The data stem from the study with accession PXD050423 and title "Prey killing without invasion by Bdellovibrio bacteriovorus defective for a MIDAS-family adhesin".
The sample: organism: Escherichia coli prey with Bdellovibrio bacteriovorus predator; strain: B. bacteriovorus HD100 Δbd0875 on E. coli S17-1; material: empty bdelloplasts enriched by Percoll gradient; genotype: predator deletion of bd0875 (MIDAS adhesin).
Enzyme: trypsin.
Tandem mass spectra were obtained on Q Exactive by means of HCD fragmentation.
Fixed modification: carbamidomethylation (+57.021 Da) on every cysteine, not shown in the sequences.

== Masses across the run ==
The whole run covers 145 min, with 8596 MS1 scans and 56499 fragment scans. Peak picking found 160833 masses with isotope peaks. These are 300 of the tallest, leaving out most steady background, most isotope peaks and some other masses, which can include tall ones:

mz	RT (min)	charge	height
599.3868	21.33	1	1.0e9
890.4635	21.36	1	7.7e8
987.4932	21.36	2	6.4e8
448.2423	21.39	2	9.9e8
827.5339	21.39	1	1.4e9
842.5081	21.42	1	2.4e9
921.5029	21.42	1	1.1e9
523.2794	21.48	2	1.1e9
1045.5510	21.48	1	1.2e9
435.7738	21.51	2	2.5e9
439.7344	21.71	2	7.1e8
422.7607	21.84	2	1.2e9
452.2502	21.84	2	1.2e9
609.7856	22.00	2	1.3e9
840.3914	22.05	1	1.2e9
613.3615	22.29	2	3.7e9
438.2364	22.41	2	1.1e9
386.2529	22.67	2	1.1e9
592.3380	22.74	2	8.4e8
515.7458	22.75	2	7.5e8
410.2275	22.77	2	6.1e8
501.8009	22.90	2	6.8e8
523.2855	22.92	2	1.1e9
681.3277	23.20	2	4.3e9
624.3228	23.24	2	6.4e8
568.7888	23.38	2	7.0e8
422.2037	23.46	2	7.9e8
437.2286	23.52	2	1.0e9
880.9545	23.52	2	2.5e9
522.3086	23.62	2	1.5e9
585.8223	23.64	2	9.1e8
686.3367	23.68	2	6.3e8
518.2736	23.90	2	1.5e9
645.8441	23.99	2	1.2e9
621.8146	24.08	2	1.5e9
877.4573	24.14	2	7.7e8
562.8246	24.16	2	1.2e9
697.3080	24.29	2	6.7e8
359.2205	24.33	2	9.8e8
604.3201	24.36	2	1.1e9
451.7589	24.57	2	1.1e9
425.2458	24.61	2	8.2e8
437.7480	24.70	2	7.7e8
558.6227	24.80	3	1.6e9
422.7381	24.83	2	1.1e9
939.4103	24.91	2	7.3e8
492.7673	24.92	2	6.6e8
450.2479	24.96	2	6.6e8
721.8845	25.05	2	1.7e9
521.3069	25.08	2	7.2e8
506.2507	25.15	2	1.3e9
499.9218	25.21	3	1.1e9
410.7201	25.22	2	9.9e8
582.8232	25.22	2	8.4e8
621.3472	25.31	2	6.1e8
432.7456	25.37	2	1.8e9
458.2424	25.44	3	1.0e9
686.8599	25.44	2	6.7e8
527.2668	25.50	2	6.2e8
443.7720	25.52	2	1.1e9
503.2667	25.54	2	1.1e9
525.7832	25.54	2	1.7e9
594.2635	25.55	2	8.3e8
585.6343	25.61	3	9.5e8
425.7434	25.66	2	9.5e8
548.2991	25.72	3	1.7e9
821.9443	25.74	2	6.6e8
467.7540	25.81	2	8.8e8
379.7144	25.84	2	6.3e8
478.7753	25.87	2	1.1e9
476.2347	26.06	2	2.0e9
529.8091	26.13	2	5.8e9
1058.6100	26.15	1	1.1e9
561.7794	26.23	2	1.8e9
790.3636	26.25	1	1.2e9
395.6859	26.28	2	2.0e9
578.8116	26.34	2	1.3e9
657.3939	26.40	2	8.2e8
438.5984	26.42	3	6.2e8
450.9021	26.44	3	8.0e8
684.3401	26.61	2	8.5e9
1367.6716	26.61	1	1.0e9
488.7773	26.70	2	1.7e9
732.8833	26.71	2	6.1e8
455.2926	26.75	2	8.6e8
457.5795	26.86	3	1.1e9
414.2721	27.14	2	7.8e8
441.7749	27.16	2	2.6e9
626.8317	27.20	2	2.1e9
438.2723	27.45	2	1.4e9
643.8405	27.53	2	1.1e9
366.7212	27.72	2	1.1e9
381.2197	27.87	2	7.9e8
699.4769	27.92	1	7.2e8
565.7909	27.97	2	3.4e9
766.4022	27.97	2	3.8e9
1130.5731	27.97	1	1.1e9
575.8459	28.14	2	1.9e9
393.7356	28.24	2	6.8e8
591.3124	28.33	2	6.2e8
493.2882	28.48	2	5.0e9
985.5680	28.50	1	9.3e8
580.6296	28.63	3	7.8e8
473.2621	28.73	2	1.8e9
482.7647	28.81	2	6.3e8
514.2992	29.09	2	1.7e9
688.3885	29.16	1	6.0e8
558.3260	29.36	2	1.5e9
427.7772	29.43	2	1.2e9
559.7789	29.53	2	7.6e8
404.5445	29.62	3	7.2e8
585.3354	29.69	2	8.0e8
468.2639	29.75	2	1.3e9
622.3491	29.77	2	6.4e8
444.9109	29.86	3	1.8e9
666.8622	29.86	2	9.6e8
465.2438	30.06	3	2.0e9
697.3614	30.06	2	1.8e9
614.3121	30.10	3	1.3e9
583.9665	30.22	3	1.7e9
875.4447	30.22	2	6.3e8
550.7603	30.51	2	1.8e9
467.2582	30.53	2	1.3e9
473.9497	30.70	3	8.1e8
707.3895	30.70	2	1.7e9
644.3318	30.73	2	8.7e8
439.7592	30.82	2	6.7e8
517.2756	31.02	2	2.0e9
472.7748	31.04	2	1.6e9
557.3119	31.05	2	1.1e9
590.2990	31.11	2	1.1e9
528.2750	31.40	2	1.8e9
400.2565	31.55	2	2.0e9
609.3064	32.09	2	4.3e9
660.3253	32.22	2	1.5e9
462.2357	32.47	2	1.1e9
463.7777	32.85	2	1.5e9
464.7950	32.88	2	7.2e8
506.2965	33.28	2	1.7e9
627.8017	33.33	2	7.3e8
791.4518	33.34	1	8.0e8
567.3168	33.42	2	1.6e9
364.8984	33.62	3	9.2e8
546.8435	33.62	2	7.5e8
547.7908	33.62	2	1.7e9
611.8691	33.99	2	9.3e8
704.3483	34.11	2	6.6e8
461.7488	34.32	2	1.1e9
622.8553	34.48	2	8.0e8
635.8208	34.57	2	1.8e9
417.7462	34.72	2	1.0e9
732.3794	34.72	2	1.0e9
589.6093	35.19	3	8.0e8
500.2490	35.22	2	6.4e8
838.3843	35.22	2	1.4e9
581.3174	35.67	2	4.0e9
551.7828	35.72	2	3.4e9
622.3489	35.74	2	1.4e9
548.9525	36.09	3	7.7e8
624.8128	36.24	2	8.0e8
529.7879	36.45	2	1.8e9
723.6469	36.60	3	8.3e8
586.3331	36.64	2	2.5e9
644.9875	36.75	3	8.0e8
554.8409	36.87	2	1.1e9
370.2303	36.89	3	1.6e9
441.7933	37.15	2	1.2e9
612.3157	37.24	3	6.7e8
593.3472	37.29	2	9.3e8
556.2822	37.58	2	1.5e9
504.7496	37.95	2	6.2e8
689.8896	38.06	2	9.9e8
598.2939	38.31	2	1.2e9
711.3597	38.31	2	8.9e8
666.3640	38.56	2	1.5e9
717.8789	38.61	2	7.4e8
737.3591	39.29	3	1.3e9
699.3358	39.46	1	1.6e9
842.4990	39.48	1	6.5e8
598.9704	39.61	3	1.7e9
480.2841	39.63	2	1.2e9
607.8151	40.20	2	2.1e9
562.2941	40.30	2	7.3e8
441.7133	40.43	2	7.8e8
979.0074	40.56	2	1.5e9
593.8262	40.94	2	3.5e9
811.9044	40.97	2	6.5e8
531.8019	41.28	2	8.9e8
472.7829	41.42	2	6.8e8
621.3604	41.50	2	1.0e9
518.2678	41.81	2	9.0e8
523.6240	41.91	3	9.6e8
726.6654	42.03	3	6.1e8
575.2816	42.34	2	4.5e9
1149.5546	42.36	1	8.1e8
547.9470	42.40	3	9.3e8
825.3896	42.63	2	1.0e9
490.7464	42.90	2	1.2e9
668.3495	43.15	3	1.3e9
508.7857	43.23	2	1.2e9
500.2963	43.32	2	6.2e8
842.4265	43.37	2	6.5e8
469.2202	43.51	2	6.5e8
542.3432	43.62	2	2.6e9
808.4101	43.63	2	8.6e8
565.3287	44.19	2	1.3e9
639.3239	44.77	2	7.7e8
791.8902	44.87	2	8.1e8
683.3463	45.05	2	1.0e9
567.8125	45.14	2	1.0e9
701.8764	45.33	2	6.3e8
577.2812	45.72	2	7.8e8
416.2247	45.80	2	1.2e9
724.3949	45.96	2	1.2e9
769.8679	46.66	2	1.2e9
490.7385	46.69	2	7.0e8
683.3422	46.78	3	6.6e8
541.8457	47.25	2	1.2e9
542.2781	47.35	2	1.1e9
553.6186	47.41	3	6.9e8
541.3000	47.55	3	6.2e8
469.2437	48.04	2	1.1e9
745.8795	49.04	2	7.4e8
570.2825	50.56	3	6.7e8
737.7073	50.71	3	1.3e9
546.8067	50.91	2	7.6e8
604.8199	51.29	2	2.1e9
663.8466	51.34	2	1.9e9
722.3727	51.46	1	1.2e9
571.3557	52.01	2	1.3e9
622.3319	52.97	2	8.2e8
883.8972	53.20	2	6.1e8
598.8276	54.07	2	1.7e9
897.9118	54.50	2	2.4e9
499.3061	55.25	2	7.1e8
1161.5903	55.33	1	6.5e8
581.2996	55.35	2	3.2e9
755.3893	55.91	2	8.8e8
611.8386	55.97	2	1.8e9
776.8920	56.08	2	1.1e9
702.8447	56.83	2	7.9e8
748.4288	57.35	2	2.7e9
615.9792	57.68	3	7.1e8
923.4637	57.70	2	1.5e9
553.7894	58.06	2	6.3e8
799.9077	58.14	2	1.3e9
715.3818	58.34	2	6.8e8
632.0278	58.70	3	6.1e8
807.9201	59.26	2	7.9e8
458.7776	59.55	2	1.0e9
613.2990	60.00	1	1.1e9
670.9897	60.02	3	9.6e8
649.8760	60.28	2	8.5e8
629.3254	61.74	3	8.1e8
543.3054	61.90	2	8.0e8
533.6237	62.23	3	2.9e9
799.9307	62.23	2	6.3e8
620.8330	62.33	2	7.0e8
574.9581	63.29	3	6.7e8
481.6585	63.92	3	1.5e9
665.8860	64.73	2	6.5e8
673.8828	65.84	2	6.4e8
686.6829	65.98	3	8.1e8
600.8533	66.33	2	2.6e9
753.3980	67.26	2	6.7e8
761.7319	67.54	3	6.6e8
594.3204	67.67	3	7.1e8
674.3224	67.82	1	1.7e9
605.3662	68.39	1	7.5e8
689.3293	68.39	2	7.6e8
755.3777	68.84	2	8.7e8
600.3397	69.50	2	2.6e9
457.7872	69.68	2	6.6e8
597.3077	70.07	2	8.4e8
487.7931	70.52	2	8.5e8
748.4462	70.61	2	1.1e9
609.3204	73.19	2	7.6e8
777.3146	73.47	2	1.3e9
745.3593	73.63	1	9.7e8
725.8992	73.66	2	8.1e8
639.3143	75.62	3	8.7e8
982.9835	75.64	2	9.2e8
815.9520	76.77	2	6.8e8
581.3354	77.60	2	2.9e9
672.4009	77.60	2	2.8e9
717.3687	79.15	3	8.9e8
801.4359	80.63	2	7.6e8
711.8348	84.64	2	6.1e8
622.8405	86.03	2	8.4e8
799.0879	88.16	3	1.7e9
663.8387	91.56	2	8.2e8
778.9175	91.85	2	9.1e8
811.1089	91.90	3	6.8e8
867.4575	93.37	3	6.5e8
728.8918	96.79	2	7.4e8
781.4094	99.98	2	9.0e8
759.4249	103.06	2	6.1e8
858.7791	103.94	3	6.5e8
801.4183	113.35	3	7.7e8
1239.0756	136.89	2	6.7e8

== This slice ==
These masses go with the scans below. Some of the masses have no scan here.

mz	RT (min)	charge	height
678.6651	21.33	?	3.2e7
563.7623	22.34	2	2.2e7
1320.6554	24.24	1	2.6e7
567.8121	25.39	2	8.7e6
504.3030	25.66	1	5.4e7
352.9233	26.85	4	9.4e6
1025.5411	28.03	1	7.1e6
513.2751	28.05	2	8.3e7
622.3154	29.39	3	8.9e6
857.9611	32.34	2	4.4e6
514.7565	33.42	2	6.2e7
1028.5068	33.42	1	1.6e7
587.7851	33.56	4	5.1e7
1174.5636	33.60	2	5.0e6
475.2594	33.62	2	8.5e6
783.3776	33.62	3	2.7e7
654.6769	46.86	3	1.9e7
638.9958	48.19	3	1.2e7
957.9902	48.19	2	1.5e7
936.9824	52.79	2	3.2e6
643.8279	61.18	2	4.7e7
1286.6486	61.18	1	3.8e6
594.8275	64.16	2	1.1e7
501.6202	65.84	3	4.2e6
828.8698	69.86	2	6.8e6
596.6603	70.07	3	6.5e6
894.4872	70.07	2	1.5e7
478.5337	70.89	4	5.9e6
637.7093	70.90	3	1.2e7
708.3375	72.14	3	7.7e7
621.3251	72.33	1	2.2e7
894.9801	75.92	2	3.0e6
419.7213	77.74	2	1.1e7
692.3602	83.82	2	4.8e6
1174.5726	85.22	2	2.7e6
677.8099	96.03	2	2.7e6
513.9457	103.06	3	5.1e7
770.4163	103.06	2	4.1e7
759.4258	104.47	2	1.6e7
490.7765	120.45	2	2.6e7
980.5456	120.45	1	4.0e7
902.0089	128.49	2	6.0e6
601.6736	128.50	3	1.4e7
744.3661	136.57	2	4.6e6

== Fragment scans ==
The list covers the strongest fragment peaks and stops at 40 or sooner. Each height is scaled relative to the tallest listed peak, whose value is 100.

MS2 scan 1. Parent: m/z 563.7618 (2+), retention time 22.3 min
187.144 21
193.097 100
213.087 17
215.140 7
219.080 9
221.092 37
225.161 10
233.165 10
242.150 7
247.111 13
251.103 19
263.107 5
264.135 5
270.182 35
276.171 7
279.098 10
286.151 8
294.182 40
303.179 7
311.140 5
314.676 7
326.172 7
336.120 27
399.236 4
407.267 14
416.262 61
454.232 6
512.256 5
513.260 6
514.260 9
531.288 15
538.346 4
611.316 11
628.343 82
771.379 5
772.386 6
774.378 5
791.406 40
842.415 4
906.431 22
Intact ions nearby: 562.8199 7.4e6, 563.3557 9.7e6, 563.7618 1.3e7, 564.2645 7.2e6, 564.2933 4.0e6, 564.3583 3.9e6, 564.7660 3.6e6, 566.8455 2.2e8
Matched peaks: 303.18: y2 +QR, 416.26: y3 +I, 531.29: y4 +D, 628.34: y5 +P, 314.68: y5++, 791.41: y6 +Y, 906.43: y7 +D, 221.09: b2 +GY, 336.12: b3 +D, 286.15: y2-NH3, 399.24: y3-NH3, 514.26: y4-NH3, 611.32: y5-NH3, 774.38: y6-NH3, 193.10: a2, 213.09: int PD, 242.15: int IQ, 251.10: int YD-CO, 279.10: int YD, 326.17: int PDI, 454.23: int PDIQ
Peptide call: GYDYPDIQR (high)

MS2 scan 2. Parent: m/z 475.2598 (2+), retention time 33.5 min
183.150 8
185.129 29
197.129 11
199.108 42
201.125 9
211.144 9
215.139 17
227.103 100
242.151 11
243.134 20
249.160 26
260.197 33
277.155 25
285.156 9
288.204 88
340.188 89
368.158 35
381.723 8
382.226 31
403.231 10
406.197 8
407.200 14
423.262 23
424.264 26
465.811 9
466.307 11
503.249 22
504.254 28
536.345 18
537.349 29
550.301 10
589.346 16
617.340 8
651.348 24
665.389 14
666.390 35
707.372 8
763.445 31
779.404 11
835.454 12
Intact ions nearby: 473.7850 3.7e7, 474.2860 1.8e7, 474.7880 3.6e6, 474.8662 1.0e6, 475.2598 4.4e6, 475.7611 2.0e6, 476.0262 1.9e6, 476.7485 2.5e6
Matched peaks: 288.20: y2 +LR, 403.23: y3 +D, 550.30: y4 +F, 651.35: y5 +T, 779.40: y6 +Q
Peptide call: GLQTFDLR (fairly high)

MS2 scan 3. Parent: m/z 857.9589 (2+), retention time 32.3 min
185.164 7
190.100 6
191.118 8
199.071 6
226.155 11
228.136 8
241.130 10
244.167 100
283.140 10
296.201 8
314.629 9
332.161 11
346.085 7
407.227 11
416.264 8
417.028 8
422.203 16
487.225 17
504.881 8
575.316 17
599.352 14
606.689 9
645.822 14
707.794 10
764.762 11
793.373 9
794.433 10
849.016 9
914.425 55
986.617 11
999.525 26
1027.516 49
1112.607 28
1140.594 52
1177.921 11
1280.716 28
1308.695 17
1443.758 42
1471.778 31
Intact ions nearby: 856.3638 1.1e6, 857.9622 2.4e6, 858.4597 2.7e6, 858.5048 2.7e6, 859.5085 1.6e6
Matched peaks: 244.17: y2 +PK, 407.23: y3 +Y, 575.32: y5 +PA, 487.23: b5, 422.20: b8++ +VEQ, 914.43: b9 +A, 1027.52: b10 +L, 1140.59: b11 +L, 1308.70: b13 +PA, 1471.78: b14 +Y, 226.16: y2-H2O, 1112.61: y10-NH3, 241.13: b2-NH3, 999.53: a10, 1443.76: a14, 332.16: int PAY
Peptide call: TRGGDVEQALLPAYPK (fairly high)

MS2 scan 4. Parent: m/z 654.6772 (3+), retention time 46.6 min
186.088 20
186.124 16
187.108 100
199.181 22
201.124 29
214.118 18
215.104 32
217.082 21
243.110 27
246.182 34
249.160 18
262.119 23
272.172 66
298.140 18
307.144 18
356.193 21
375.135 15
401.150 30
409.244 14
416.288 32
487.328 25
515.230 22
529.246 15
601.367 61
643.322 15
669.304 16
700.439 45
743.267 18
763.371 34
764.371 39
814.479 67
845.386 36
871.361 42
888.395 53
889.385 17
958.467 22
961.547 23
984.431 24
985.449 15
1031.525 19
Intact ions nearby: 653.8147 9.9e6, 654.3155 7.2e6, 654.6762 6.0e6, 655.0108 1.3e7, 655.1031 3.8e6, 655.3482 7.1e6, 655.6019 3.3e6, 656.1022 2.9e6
Matched peaks: 246.18: y2 +VK, 416.29: y4 +GI, 487.33: y5 +A, 601.37: y6 +N, 700.44: y7 +V, 814.48: y8 +N, 961.55: y9 +F, 529.25: b5, 888.40: b8 +R(cit)SD, 669.30: b6-NH3, 871.36: b8-NH3, 243.11: int NAG, 356.19: int NAGI, 401.15: int PGMD
Peptide call: KPGMDR(cit)SDLFNVNAGIVK (fairly high)

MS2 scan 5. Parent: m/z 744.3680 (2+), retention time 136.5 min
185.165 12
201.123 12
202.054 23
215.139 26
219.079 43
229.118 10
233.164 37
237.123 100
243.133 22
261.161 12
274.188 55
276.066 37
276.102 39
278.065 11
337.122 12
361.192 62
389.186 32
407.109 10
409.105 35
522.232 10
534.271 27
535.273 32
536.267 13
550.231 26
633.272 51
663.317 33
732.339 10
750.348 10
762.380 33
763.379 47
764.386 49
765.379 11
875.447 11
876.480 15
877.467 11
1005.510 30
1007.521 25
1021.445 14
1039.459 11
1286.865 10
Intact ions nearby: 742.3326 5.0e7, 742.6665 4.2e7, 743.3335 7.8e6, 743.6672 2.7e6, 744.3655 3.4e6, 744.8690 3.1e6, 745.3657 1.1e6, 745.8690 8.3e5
Matched peaks: 237.12: y2 +FA, 219.08: b2 +AM(ox), 276.10: b3 +G, 389.19: b4 +I, 1039.46: b10, 1021.45: b10-H2O, 361.19: a4, 550.23: int PSSMF
Peptide call: AM(ox)GIPSSMFTVIFA (fairly high)

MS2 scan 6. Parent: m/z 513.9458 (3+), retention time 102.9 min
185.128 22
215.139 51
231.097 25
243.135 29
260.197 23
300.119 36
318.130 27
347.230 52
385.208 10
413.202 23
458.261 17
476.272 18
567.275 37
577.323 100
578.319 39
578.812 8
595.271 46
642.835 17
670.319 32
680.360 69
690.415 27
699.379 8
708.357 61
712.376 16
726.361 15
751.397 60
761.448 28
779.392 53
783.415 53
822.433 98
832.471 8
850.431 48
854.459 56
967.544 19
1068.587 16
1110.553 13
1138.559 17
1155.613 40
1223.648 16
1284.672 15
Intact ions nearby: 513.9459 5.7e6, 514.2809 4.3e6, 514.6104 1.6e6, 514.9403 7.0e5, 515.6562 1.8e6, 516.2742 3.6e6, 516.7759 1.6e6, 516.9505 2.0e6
Matched peaks: no assignments
Peptide call: not identified

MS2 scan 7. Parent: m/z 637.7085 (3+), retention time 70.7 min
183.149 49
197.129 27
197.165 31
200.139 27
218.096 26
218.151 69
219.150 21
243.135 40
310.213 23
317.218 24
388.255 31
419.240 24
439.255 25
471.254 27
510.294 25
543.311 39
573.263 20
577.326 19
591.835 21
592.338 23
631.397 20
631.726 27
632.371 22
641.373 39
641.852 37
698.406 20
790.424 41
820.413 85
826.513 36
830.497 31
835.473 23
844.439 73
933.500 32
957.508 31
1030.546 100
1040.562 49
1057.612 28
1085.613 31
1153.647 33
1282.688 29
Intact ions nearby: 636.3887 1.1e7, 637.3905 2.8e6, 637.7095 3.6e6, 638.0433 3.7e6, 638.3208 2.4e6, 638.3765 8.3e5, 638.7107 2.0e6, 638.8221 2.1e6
Matched peaks: 218.15: y2 +AK, 317.22: y3 +V, 388.26: y4 +A, 826.51: y8, 835.47: y15++, 1085.61: b9, 543.31: b9++, 591.84: b10++ +P, 641.37: b11++ +V, 200.14: y2-H2O, 632.37: b11-H2O++, 310.21: int LPV, 439.26: int PVLE, 510.29: int PVLEA, 592.34: b10++ isotope
Peptide call: KISNIREMLPVLEAVAK (fairly high)

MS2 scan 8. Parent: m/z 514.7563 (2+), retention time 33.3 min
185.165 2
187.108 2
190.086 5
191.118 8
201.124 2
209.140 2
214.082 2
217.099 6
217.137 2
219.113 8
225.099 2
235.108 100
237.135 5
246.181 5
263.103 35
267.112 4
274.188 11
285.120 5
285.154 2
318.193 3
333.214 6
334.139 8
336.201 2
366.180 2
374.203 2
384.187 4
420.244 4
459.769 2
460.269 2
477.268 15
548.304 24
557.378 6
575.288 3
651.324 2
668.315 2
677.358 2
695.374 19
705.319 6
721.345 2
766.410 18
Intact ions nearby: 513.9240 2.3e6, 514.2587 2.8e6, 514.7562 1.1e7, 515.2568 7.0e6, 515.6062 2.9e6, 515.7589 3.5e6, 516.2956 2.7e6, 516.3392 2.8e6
Matched peaks: 246.18: y2 +VK, 333.21: y3 +S, 420.24: y4 +S, 477.27: y5 +G, 548.30: y6 +A, 695.37: y7 +F, 766.41: y8 +A, 263.10: b2 +DF, 334.14: b3 +A, 677.36: y7-H2O, 235.11: a2, 187.11: int SV, 191.12: int FA-CO, 219.11: int FA, 366.18: int FAF
Peptide call: DFAFAGSSVK (high)

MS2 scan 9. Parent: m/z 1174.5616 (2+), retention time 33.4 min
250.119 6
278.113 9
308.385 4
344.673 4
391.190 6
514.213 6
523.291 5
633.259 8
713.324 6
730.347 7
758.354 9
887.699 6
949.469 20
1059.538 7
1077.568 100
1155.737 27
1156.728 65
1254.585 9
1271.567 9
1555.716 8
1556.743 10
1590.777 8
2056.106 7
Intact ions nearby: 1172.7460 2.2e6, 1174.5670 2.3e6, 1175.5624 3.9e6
Matched peaks: 1077.57: y9, 1590.78: y14, 278.11: b2 +NY, 391.19: b3 +L, 758.35: b6 +TEH, 1271.57: b11, 1059.54: y9-H2O, 250.12: a2, 730.35: a6, 514.21: int PEATD
Peptide call: NYLTEHPEATDPRDYLQSAK (low)

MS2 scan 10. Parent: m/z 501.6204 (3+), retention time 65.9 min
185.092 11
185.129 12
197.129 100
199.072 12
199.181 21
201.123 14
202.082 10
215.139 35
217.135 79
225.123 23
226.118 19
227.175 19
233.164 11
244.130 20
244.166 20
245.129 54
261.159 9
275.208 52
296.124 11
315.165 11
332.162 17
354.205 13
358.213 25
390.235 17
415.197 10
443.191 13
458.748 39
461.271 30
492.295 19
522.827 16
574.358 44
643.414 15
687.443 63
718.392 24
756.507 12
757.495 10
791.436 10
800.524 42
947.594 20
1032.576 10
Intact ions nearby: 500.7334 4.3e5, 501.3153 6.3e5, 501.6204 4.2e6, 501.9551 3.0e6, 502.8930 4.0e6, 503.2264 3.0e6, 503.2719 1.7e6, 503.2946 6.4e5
Matched peaks: 275.21: y2 +KK, 390.24: y3 +D, 461.27: y4 +A, 574.36: y5 +L, 687.44: y6 +L, 800.52: y7 +I, 947.59: y8 +F, 522.83: y9++ +P, 225.12: b2-H2O, 215.14: a2, 315.17: int ADK, 332.16: int SPF, 358.21: int PFI
Peptide call: ELESPFILLADKK (high)

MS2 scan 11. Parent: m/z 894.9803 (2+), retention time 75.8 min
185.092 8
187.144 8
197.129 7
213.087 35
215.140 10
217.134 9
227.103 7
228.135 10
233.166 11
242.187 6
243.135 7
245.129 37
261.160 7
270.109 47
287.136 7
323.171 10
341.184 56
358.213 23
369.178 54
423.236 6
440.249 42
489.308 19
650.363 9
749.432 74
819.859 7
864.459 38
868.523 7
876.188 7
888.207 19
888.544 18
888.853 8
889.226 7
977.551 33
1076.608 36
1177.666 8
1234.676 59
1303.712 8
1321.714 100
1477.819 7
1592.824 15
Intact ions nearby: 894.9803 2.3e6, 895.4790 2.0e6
Matched peaks: 423.24: y3 +FTR, 650.36: y5 +QV, 749.43: y6 +V, 864.46: y7 +D, 977.55: y8 +I, 1076.61: y9 +V, 1177.67: y10 +T, 1234.68: y11 +G, 1321.71: y12 +S, 1477.82: y14 +GV, 1592.82: y15 +N(deam), 197.13: b2 +VP, 369.18: b4 +N(deam)G, 1303.71: y12-H2O, 341.18: a4, 185.09: int PN(deam)-CO, 213.09: int PN(deam), 228.14: int VQ, 270.11: int PN(deam)G
Peptide call: VPN(deam)GVSGTVIDVQVFTR (high)

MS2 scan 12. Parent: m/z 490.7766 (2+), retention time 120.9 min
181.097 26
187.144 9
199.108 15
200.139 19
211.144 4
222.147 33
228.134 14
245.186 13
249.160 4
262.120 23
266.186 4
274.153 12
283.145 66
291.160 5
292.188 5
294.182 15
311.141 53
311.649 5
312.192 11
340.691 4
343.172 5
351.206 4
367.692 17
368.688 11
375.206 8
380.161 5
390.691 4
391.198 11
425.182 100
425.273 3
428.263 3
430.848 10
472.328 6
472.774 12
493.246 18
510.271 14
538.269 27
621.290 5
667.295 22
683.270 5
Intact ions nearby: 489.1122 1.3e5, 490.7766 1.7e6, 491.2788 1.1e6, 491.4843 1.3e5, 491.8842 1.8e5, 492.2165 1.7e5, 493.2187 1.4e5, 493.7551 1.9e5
Matched peaks: 245.19: y2 +IL, 311.14: b2 +YF, 425.18: b3 +N, 538.27: b4 +L, 425.27: y4-H2O, 283.15: a2, 510.27: a4, 181.10: int PT-H2O, 199.11: int PT, 200.14: int NL-CO, 211.14: int LP, 228.13: int NL, 262.12: int FN, 294.18: int LPT-H2O, 312.19: int LPT
Peptide call: YFNLPTIL (fairly high)

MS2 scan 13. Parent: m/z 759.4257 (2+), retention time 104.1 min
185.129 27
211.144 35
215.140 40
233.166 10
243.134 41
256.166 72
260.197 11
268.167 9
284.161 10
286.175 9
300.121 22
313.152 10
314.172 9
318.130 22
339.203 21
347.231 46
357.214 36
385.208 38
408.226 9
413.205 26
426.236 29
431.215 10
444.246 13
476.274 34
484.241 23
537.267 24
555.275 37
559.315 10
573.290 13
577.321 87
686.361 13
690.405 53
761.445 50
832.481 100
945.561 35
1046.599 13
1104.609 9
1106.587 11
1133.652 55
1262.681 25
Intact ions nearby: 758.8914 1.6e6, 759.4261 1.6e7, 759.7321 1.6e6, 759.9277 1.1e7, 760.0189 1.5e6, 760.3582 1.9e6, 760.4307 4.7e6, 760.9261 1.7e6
Matched peaks: 260.20: y2 +LK, 347.23: y3 +S, 476.27: y4 +E, 577.32: y5 +T, 690.41: y6 +I, 761.45: y7 +A, 832.48: y8 +A, 945.56: y9 +L, 1046.60: y10 +T, 1133.65: y11 +S, 1262.68: y12 +E, 256.17: b3 +AAL, 385.21: b4 +E, 573.29: b6 +ST, 686.36: b7 +L, 559.32: y5-H2O, 408.23: y8-NH3++, 555.28: b6-H2O, 357.21: a4, 185.13: int AL, 215.14: int TL, 243.13: int LE, 268.17: int TLA-H2O, 286.18: int TLA, 300.12: int EST-H2O, 314.17: int ALE, 318.13: int EST, 431.22: int LEST
Peptide call: AALESTLAAITESLK (high)

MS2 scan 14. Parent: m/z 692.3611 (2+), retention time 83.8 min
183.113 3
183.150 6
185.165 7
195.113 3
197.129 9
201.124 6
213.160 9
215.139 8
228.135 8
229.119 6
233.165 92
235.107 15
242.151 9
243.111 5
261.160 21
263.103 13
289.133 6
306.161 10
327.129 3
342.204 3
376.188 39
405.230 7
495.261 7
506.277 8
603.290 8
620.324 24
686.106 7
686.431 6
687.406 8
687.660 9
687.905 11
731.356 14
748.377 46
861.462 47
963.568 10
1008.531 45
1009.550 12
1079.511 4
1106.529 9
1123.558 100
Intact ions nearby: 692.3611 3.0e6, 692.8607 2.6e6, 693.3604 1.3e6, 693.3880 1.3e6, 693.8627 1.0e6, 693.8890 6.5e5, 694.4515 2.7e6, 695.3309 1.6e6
Matched peaks: 306.16: y2 +MR, 405.23: y3 +V, 506.28: y4 +T, 620.32: y5 +N, 748.38: y6 +Q, 861.46: y7 +L, 1008.53: y8 +F, 1123.56: y9 +D, 261.16: b2 +FI, 376.19: b3 +D, 289.13: y2-NH3, 603.29: y5-NH3, 731.36: y6-NH3, 1106.53: y9-NH3, 233.17: a2, 183.11: int TV-H2O, 201.12: int TV, 229.12: int ID, 235.11: int DF-CO, 242.15: int LQ, 243.11: int QN, 263.10: int DF
Peptide call: FIDFLQNTVMR (high)

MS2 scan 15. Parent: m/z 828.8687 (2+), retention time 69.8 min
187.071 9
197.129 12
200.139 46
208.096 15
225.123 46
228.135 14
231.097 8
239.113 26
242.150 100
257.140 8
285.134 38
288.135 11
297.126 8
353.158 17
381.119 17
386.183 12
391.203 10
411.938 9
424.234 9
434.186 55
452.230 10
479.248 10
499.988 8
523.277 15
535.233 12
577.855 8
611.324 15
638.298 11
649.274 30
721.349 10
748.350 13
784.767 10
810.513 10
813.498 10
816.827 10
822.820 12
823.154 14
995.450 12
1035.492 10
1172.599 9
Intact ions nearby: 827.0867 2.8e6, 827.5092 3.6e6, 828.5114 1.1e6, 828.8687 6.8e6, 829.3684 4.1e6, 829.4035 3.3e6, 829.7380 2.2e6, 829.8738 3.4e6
Matched peaks: 297.13: y2 +FM, 434.19: y3 +H, 535.23: y4 +T, 649.27: y5 +N, 748.35: y6 +V, 242.15: b2 +LQ, 225.12: b2-NH3, 353.16: int NTH, 381.12: int YGC, 386.18: int THF
Peptide call: LQYGCTWVNTHFM (high)

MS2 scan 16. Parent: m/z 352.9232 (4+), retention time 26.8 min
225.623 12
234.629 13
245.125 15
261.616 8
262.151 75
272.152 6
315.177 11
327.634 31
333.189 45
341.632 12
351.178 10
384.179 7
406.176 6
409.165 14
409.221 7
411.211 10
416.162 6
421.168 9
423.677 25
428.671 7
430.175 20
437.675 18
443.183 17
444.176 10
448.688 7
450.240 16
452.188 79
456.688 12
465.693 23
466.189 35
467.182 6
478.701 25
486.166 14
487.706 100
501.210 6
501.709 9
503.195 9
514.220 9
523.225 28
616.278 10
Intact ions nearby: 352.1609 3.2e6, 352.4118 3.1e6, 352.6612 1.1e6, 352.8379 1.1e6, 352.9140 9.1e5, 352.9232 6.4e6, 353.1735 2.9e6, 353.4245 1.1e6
Matched peaks: 272.15: y4++
Peptide call: AALIDCLAPDRR and a calcium ion in place of two protons (+37.947 Da), position not fixed by the fragments (very low)

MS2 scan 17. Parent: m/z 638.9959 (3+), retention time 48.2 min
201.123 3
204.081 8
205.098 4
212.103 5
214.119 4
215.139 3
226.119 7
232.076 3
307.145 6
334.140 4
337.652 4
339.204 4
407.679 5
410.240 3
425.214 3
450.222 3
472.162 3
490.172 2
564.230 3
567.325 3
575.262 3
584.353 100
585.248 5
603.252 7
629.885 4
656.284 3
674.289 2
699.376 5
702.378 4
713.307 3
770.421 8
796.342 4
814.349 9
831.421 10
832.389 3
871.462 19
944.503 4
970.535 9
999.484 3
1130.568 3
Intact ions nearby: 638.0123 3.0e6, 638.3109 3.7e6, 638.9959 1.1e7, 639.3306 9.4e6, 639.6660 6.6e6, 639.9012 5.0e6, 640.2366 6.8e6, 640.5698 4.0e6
Matched peaks: 584.35: y5, 699.38: y6 +D, 770.42: y7 +A, 871.46: y8 +T, 970.54: y9 +V, 232.08: b2 +CA, 490.17: b6, 603.25: b7 +L, 674.29: b8 +A, 567.33: y5-NH3, 472.16: b6-H2O, 585.25: b7-H2O, 656.28: b8-H2O, 713.31: b9-H2O, 814.35: b10-H2O, 204.08: a2, 575.26: a7, 201.12: int SL, 215.14: int TL, 226.12: int PQ, 339.20: int PQI, 410.24: int PQIA
Peptide call: CAGGGSLAGTLVTADPQIAR (fairly high)

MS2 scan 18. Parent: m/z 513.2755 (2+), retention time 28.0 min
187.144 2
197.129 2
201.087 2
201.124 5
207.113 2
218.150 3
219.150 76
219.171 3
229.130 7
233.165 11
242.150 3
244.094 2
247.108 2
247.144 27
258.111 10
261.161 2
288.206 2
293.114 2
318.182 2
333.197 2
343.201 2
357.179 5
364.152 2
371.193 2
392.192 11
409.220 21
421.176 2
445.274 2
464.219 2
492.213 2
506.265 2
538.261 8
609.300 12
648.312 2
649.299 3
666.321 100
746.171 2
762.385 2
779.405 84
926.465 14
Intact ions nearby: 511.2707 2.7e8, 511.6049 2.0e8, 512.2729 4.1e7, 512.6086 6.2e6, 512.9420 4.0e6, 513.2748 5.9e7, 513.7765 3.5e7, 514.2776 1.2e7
Matched peaks: 409.22: y3 +YAR, 538.26: y4 +E, 609.30: y5 +A, 666.32: y6 +G, 779.41: y7 +L, 247.14: b2 +VF, 392.19: y3-NH3, 648.31: y6-H2O, 649.30: y6-NH3, 762.39: b7-H2O, 219.15: a2, 201.09: int AE, 233.17: int FL-CO, 242.15: int LGA, 258.11: int GAE, 261.16: int FL, 293.11: int EY, 318.18: int FLG, 364.15: int AEY, 371.19: int LGAE
Peptide call: VFLGAEYAR (high)

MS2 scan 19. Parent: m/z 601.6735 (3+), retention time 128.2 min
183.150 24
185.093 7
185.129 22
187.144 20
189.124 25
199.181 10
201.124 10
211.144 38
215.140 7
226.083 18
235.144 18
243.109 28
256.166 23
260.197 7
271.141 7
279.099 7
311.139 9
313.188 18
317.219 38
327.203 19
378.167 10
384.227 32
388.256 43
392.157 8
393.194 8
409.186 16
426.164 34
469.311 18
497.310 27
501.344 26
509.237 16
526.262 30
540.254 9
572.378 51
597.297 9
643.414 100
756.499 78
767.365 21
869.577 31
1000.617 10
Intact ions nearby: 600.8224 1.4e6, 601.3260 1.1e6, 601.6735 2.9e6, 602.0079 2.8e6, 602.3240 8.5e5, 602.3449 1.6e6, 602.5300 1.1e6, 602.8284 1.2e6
Matched peaks: 260.20: y2 +IK, 317.22: y3 +G, 388.26: y4 +A, 501.34: y5 +L, 572.38: y6 +A, 643.41: y7 +A, 756.50: y8 +I, 869.58: y9 +I, 1000.62: y10 +M, 243.11: b3 +NGA, 226.08: b3-NH3, 526.26: b6-H2O, 597.30: b7-H2O, 185.13: int IA, 201.12: int TV, 256.17: int IAA, 313.19: int ALAG, 327.20: int AALA
Peptide call: NGATTVASTMIIAALAGIK (high)

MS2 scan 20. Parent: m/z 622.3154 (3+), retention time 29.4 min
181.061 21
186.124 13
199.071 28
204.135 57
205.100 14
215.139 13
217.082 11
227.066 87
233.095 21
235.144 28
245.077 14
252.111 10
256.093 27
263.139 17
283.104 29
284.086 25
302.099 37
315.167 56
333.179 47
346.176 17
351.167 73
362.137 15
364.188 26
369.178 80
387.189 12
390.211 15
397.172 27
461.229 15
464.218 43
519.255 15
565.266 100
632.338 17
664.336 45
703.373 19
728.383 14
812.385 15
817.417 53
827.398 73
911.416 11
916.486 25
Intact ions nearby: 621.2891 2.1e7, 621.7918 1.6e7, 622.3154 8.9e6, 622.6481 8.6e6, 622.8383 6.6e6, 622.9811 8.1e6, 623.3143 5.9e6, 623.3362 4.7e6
Matched peaks: 390.21: y3 +SQR, 519.26: y4 +E, 632.34: y5 +L, 703.37: y6 +A, 817.42: y7 +N, 916.49: y8 +V, 812.39: b7, 369.18: b6-H2O++
Peptide call: GLWHNFGHVNALESQR (fairly high)

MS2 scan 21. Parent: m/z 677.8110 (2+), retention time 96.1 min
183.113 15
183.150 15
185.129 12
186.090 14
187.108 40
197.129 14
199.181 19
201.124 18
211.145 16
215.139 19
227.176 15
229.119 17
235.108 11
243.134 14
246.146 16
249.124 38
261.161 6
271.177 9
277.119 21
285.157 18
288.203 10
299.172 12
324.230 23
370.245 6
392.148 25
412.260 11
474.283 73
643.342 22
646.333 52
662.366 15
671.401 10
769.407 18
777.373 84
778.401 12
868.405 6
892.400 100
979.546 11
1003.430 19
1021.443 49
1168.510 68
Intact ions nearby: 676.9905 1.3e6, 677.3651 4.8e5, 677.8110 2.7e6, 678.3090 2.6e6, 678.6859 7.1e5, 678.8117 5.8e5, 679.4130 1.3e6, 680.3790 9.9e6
Matched peaks: 288.20: y2 +LR, 474.28: y3 +W, 646.33: y5 +GD, 777.37: y6 +M, 892.40: y7 +D, 1021.44: y8 +E, 1168.51: y9 +F, 187.11: b2 +SV, 271.18: y2-NH3, 1003.43: y8-H2O, 249.12: int FE-CO, 277.12: int FE, 392.15: int FED
Peptide call: SVFEDMGDWLR (high)

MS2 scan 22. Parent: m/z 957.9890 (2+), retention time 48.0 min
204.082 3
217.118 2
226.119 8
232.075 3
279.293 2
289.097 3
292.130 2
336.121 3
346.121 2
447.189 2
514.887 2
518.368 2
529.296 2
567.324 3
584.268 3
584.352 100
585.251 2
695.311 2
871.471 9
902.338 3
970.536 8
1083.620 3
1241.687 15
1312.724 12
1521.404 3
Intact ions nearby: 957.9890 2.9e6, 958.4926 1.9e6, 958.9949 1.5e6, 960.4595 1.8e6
The same neutral mass as scan 17, in a different charge state and at about the same time. Shared peaks include scan 17's b2, y5, y8 and y9.
Matched peaks: 584.35: y5, 871.47: y8 +TAD, 970.54: y9 +V, 1083.62: y10 +L, 1241.69: y12 +GT, 1312.72: y13 +A, 232.08: b2 +CA, 289.10: b3 +G, 346.12: b4 +G, 567.32: y5-NH3, 585.25: b7-H2O, 204.08: a2, 226.12: int PQ
Peptide call: CAGGGSLAGTLVTADPQIAR (fairly high)

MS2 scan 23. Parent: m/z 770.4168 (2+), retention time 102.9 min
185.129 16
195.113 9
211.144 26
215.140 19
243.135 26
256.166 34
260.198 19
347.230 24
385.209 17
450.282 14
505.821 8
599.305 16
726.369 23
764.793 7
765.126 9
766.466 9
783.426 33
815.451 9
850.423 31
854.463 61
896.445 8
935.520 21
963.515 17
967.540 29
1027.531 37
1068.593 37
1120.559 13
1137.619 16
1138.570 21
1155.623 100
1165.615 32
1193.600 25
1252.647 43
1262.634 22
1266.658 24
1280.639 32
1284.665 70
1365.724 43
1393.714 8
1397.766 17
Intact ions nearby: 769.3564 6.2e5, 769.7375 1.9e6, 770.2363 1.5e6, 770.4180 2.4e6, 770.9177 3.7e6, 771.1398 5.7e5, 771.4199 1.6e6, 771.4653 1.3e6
Relative to scan 13, the neutral mass is about 21.98 Da heavier. Recurring here: scan 13's b3, b4, y2 and y3. Moved by the same mass: that scan's y5 to 599.31, y7 to 783.43, y8 to 854.46, y9 to 967.54, y10 to 1068.59.
Matched peaks: 260.20: y2 +LK, 347.23: y3 +S, 599.31: y5 +TE(na), 783.43: y7 +AI, 854.46: y8 +A, 967.54: y9 +L, 1068.59: y10 +T, 1155.62: y11 +S, 1284.67: y12 +E, 1397.77: y13 +L, 256.17: b3 +AAL, 385.21: b4 +E, 1193.60: b12, 1280.64: b13 +S, 1393.71: b14 +L, 1137.62: y11-H2O, 1266.66: y12-H2O, 1262.63: b13-H2O, 1165.62: a12, 1252.65: a13, 1365.72: a14, 185.13: int AL, 215.14: int TL, 243.14: int LE
Peptide call: AALESTLAAITESLK and a sodium ion in place of a proton (+21.982 Da), position not fixed by the fragments (fairly high)

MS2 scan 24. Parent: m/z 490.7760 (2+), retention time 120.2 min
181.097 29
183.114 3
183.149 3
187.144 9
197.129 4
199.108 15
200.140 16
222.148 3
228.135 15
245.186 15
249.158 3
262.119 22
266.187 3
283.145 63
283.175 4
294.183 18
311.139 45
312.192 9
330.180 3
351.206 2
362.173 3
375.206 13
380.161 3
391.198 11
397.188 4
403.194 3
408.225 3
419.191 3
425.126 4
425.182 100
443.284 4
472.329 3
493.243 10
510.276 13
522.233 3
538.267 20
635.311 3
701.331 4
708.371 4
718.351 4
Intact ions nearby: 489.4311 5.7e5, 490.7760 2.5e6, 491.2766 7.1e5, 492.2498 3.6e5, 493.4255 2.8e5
The same precursor as scan 12. Recurring here: that scan's b2, b3, b4 and y2.
Matched peaks: 245.19: y2 +IL, 443.28: y4 +PT, 311.14: b2 +YF, 425.18: b3 +N, 538.27: b4 +L, 718.35: b6-H2O, 283.15: a2, 397.19: a3, 181.10: int PT-H2O, 199.11: int PT, 200.14: int NL-CO, 228.14: int NL, 262.12: int FN, 294.18: int LPT-H2O, 312.19: int LPT, 375.21: int FNL
Peptide call: YFNLPTIL (fairly high)

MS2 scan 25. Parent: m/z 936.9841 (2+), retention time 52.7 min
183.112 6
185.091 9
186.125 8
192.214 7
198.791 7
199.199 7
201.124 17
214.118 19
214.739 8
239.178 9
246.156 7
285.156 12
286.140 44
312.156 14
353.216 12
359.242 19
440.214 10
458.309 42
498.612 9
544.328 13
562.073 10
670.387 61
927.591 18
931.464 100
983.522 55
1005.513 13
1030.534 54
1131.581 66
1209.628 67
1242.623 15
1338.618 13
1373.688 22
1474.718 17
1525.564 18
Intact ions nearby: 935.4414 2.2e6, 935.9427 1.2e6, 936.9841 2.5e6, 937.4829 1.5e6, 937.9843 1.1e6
Matched peaks: 246.16: y2 +AR, 359.24: y3 +I, 458.31: y4 +V, 670.39: y6 +PD, 931.46: y8 +CT, 1030.53: y9 +V, 1131.58: y10 +T, 1373.69: y12 +NQ, 1474.72: y13 +T, 286.14: b3 +GLD, 1242.62: y11-NH3, 183.11: int TV-H2O, 201.12: int TV, 312.16: int PDV
Peptide call: GLDLTNQTVCTPDVIAR (high)

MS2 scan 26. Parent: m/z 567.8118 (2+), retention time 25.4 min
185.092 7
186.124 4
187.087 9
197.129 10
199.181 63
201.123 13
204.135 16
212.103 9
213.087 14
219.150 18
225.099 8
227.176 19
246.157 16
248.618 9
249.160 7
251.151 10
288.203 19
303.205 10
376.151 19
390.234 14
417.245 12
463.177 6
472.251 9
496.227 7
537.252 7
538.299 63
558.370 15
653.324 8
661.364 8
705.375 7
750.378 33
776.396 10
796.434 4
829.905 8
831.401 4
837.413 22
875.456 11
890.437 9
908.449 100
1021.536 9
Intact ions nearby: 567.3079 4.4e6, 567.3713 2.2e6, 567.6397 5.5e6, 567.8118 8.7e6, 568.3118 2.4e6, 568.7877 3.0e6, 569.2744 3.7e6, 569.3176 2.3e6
Matched peaks: 538.30: y4, 653.32: y5 +D, 750.38: y6 +P, 837.41: y7 +S, 908.45: y8 +A, 1021.54: y9 +I, 227.18: b2 +II, 890.44: y8-H2O, 199.18: a2, 185.09: int SP, 201.12: int IS, 213.09: int PD, 376.15: int PDY
Peptide call: IIASPDYISR (high)

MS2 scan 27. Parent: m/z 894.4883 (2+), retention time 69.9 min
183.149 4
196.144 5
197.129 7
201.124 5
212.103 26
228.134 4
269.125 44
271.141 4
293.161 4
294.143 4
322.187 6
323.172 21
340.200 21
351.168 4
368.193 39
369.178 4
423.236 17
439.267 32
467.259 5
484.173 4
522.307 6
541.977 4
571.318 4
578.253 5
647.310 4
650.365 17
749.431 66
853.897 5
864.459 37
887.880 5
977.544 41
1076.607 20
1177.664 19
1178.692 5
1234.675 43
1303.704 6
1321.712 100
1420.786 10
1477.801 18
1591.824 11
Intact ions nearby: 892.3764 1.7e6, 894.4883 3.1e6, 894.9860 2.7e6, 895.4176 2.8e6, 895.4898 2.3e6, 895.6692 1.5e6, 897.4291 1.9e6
Compared with scan 11, the neutral mass is about 0.98 Da lighter. Shared peaks include scan 11's y6, y7, y8, y9, y10, y11, y12 and y14. Moved by the same mass: that scan's b4 to 368.19, y15 to 1591.82.
Matched peaks: 423.24: y3 +FTR, 522.31: y4 +V, 650.37: y5 +Q, 749.43: y6 +V, 864.46: y7 +D, 977.54: y8 +I, 1076.61: y9 +V, 1177.66: y10 +T, 1234.68: y11 +G, 1321.71: y12 +S, 1420.79: y13 +V, 1477.80: y14 +G, 1591.82: y15 +N, 197.13: b2 +VP, 368.19: b4 +NG, 467.26: b5 +V, 1303.70: y12-H2O, 293.16: b3-H2O, 294.14: b3-NH3, 351.17: b4-NH3, 340.20: a4, 439.27: a5, 201.12: int TV, 212.10: int PN, 228.13: int VQ, 269.13: int PNG, 271.14: int NGV
Peptide call: VPNGVSGTVIDVQVFTR (high)

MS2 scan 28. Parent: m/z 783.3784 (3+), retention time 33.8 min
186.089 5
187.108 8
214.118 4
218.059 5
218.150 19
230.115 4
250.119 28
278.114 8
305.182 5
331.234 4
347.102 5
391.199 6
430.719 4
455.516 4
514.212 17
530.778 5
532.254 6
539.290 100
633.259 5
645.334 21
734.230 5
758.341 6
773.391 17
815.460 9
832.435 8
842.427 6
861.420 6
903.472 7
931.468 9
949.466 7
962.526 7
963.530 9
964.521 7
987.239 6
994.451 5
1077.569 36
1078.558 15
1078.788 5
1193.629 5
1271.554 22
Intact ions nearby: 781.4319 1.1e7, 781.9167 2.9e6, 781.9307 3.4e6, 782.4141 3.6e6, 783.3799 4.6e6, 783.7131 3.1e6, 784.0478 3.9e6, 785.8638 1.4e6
Matched peaks: 218.15: y2 +AK, 305.18: y3 +S, 1077.57: y9, 539.29: y9++, 278.11: b2 +NY, 391.20: b3 +L, 758.34: b6 +TEH, 1271.55: b11, 530.78: y9-NH3++, 250.12: a2, 514.21: int PEATD, 532.25: int PRDY, 645.33: int PRDYL, 773.39: int PRDYLQ
Peptide call: NYLTEHPEATDPRDYLQSAK (fairly high)

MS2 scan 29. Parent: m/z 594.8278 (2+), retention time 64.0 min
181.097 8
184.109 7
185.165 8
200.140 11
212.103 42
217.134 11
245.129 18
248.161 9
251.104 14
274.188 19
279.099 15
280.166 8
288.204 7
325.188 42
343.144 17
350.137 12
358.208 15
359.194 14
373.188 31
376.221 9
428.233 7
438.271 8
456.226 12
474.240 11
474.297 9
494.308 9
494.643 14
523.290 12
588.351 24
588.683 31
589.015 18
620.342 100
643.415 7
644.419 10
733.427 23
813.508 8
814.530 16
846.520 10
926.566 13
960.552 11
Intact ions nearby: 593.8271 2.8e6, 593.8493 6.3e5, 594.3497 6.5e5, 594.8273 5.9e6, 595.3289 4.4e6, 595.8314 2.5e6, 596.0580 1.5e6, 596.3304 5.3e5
Matched peaks: 248.16: y2 +TK, 376.22: y3 +Q, 523.29: y4 +F, 620.34: y5 +P, 733.43: y6 +L, 846.52: y7 +L, 960.55: y8 +N, 343.14: b3 +MPN, 456.23: b4 +L, 358.21: y3-H2O, 359.19: y3-NH3, 428.23: a4, 325.19: int PNL, 373.19: int PFQ, 438.27: int PNLL
Peptide call: MPNLLPFQTK (high)

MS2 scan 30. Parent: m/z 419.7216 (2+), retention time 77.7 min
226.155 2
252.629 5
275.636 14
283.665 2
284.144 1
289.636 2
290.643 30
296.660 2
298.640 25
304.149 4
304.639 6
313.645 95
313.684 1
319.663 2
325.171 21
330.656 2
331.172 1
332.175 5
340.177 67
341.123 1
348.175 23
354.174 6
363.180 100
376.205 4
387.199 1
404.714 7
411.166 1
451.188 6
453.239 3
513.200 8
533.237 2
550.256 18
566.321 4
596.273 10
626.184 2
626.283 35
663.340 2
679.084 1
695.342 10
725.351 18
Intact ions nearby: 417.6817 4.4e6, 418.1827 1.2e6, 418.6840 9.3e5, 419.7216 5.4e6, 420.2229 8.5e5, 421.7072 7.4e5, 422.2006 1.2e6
Matched peaks: no assignments
Peptide call: no reliable match

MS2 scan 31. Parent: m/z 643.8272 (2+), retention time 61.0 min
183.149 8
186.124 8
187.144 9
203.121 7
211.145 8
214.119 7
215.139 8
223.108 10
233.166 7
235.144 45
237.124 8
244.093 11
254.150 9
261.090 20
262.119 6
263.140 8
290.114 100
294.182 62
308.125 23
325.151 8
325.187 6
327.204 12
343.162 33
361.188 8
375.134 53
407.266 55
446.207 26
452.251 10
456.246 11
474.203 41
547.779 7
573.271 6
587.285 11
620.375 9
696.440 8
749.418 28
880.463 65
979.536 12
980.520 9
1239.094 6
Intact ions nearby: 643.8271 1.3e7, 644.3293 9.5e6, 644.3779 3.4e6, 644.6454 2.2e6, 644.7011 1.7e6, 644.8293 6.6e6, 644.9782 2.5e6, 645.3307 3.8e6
Matched peaks: 294.18: y2 +FK, 407.27: y3 +L, 620.38: y5 +NV, 749.42: y6 +E, 880.46: y7 +M, 979.54: y8 +V, 308.13: b3 +GSY, 290.11: b3-H2O, 186.12: int NV-CO, 214.12: int NV, 235.14: int YV-CO, 244.09: int EN, 261.09: int ME, 263.14: int YV, 325.15: int ENV-H2O, 327.20: int NVL, 343.16: int ENV, 375.13: int MEN, 456.25: int ENVL, 474.20: int VMEN
Peptide call: GSYVMENVLFK (high)

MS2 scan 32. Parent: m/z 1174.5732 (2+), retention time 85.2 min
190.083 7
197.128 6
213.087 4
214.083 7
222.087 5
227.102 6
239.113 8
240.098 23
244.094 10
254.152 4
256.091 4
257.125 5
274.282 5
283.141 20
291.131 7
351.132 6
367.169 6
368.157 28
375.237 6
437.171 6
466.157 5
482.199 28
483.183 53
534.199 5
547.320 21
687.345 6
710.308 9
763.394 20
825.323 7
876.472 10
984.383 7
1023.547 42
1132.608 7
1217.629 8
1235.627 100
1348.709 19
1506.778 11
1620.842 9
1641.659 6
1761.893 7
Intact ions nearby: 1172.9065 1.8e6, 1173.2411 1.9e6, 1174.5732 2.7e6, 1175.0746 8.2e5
Matched peaks: 375.24: y3 +SIR, 547.32: y5 +TA, 763.39: y7 +SE, 876.47: y8 +I, 1023.55: y9 +F, 1235.63: y11 +PD, 1348.71: y12 +L, 1506.78: y14 +GT, 257.13: b2 +QQ, 239.11: b2-H2O, 240.10: b2-NH3, 367.17: b3-H2O, 368.16: b3-NH3, 482.20: b4-H2O, 483.18: b4-NH3, 710.31: b6-H2O, 213.09: int PD, 244.09: int QD
Peptide call: QQQDIDNGTLPDFISETASIR (high)

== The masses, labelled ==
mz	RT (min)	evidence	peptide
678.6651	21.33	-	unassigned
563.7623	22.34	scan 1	GYDYPDIQR
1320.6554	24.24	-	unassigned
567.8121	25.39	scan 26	IIASPDYISR
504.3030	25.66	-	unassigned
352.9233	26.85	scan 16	AALIDCLAPDRR, carrying a calcium ion in place of two protons (+37.947 Da) at an undetermined site (only a guess)
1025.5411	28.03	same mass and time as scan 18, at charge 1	VFLGAEYAR
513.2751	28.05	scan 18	VFLGAEYAR
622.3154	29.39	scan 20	GLWHNFGHVNALESQR
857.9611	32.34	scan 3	TRGGDVEQALLPAYPK
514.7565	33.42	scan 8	DFAFAGSSVK
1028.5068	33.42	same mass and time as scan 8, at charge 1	DFAFAGSSVK
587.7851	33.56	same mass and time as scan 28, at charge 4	NYLTEHPEATDPRDYLQSAK
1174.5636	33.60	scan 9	NYLTEHPEATDPRDYLQSAK (uncertain)
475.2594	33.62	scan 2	GLQTFDLR
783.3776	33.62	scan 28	NYLTEHPEATDPRDYLQSAK
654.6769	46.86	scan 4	KPGMDR(cit)SDLFNVNAGIVK
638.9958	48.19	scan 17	CAGGGSLAGTLVTADPQIAR
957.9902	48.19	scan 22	CAGGGSLAGTLVTADPQIAR
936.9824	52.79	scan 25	GLDLTNQTVCTPDVIAR
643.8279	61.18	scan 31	GSYVMENVLFK
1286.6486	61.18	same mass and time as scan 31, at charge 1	GSYVMENVLFK
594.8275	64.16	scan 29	MPNLLPFQTK
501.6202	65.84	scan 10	ELESPFILLADKK
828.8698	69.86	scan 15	LQYGCTWVNTHFM
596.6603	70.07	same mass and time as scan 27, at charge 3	VPNGVSGTVIDVQVFTR
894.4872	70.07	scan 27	VPNGVSGTVIDVQVFTR
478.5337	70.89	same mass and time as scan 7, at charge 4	KISNIREMLPVLEAVAK
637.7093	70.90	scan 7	KISNIREMLPVLEAVAK
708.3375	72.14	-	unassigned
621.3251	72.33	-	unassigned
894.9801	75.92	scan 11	VPN(deam)GVSGTVIDVQVFTR
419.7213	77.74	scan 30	unassigned
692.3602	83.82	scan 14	FIDFLQNTVMR
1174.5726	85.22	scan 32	QQQDIDNGTLPDFISETASIR
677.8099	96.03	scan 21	SVFEDMGDWLR
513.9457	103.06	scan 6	unassigned
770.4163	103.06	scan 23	AALESTLAAITESLK + a sodium ion in place of a proton (+21.982 Da) (site open)
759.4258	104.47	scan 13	AALESTLAAITESLK
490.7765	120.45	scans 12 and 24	YFNLPTIL
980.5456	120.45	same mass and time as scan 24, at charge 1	YFNLPTIL
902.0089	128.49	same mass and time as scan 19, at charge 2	NGATTVASTMIIAALAGIK
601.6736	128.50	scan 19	NGATTVASTMIIAALAGIK
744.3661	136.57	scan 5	AM(ox)GIPSSMFTVIFA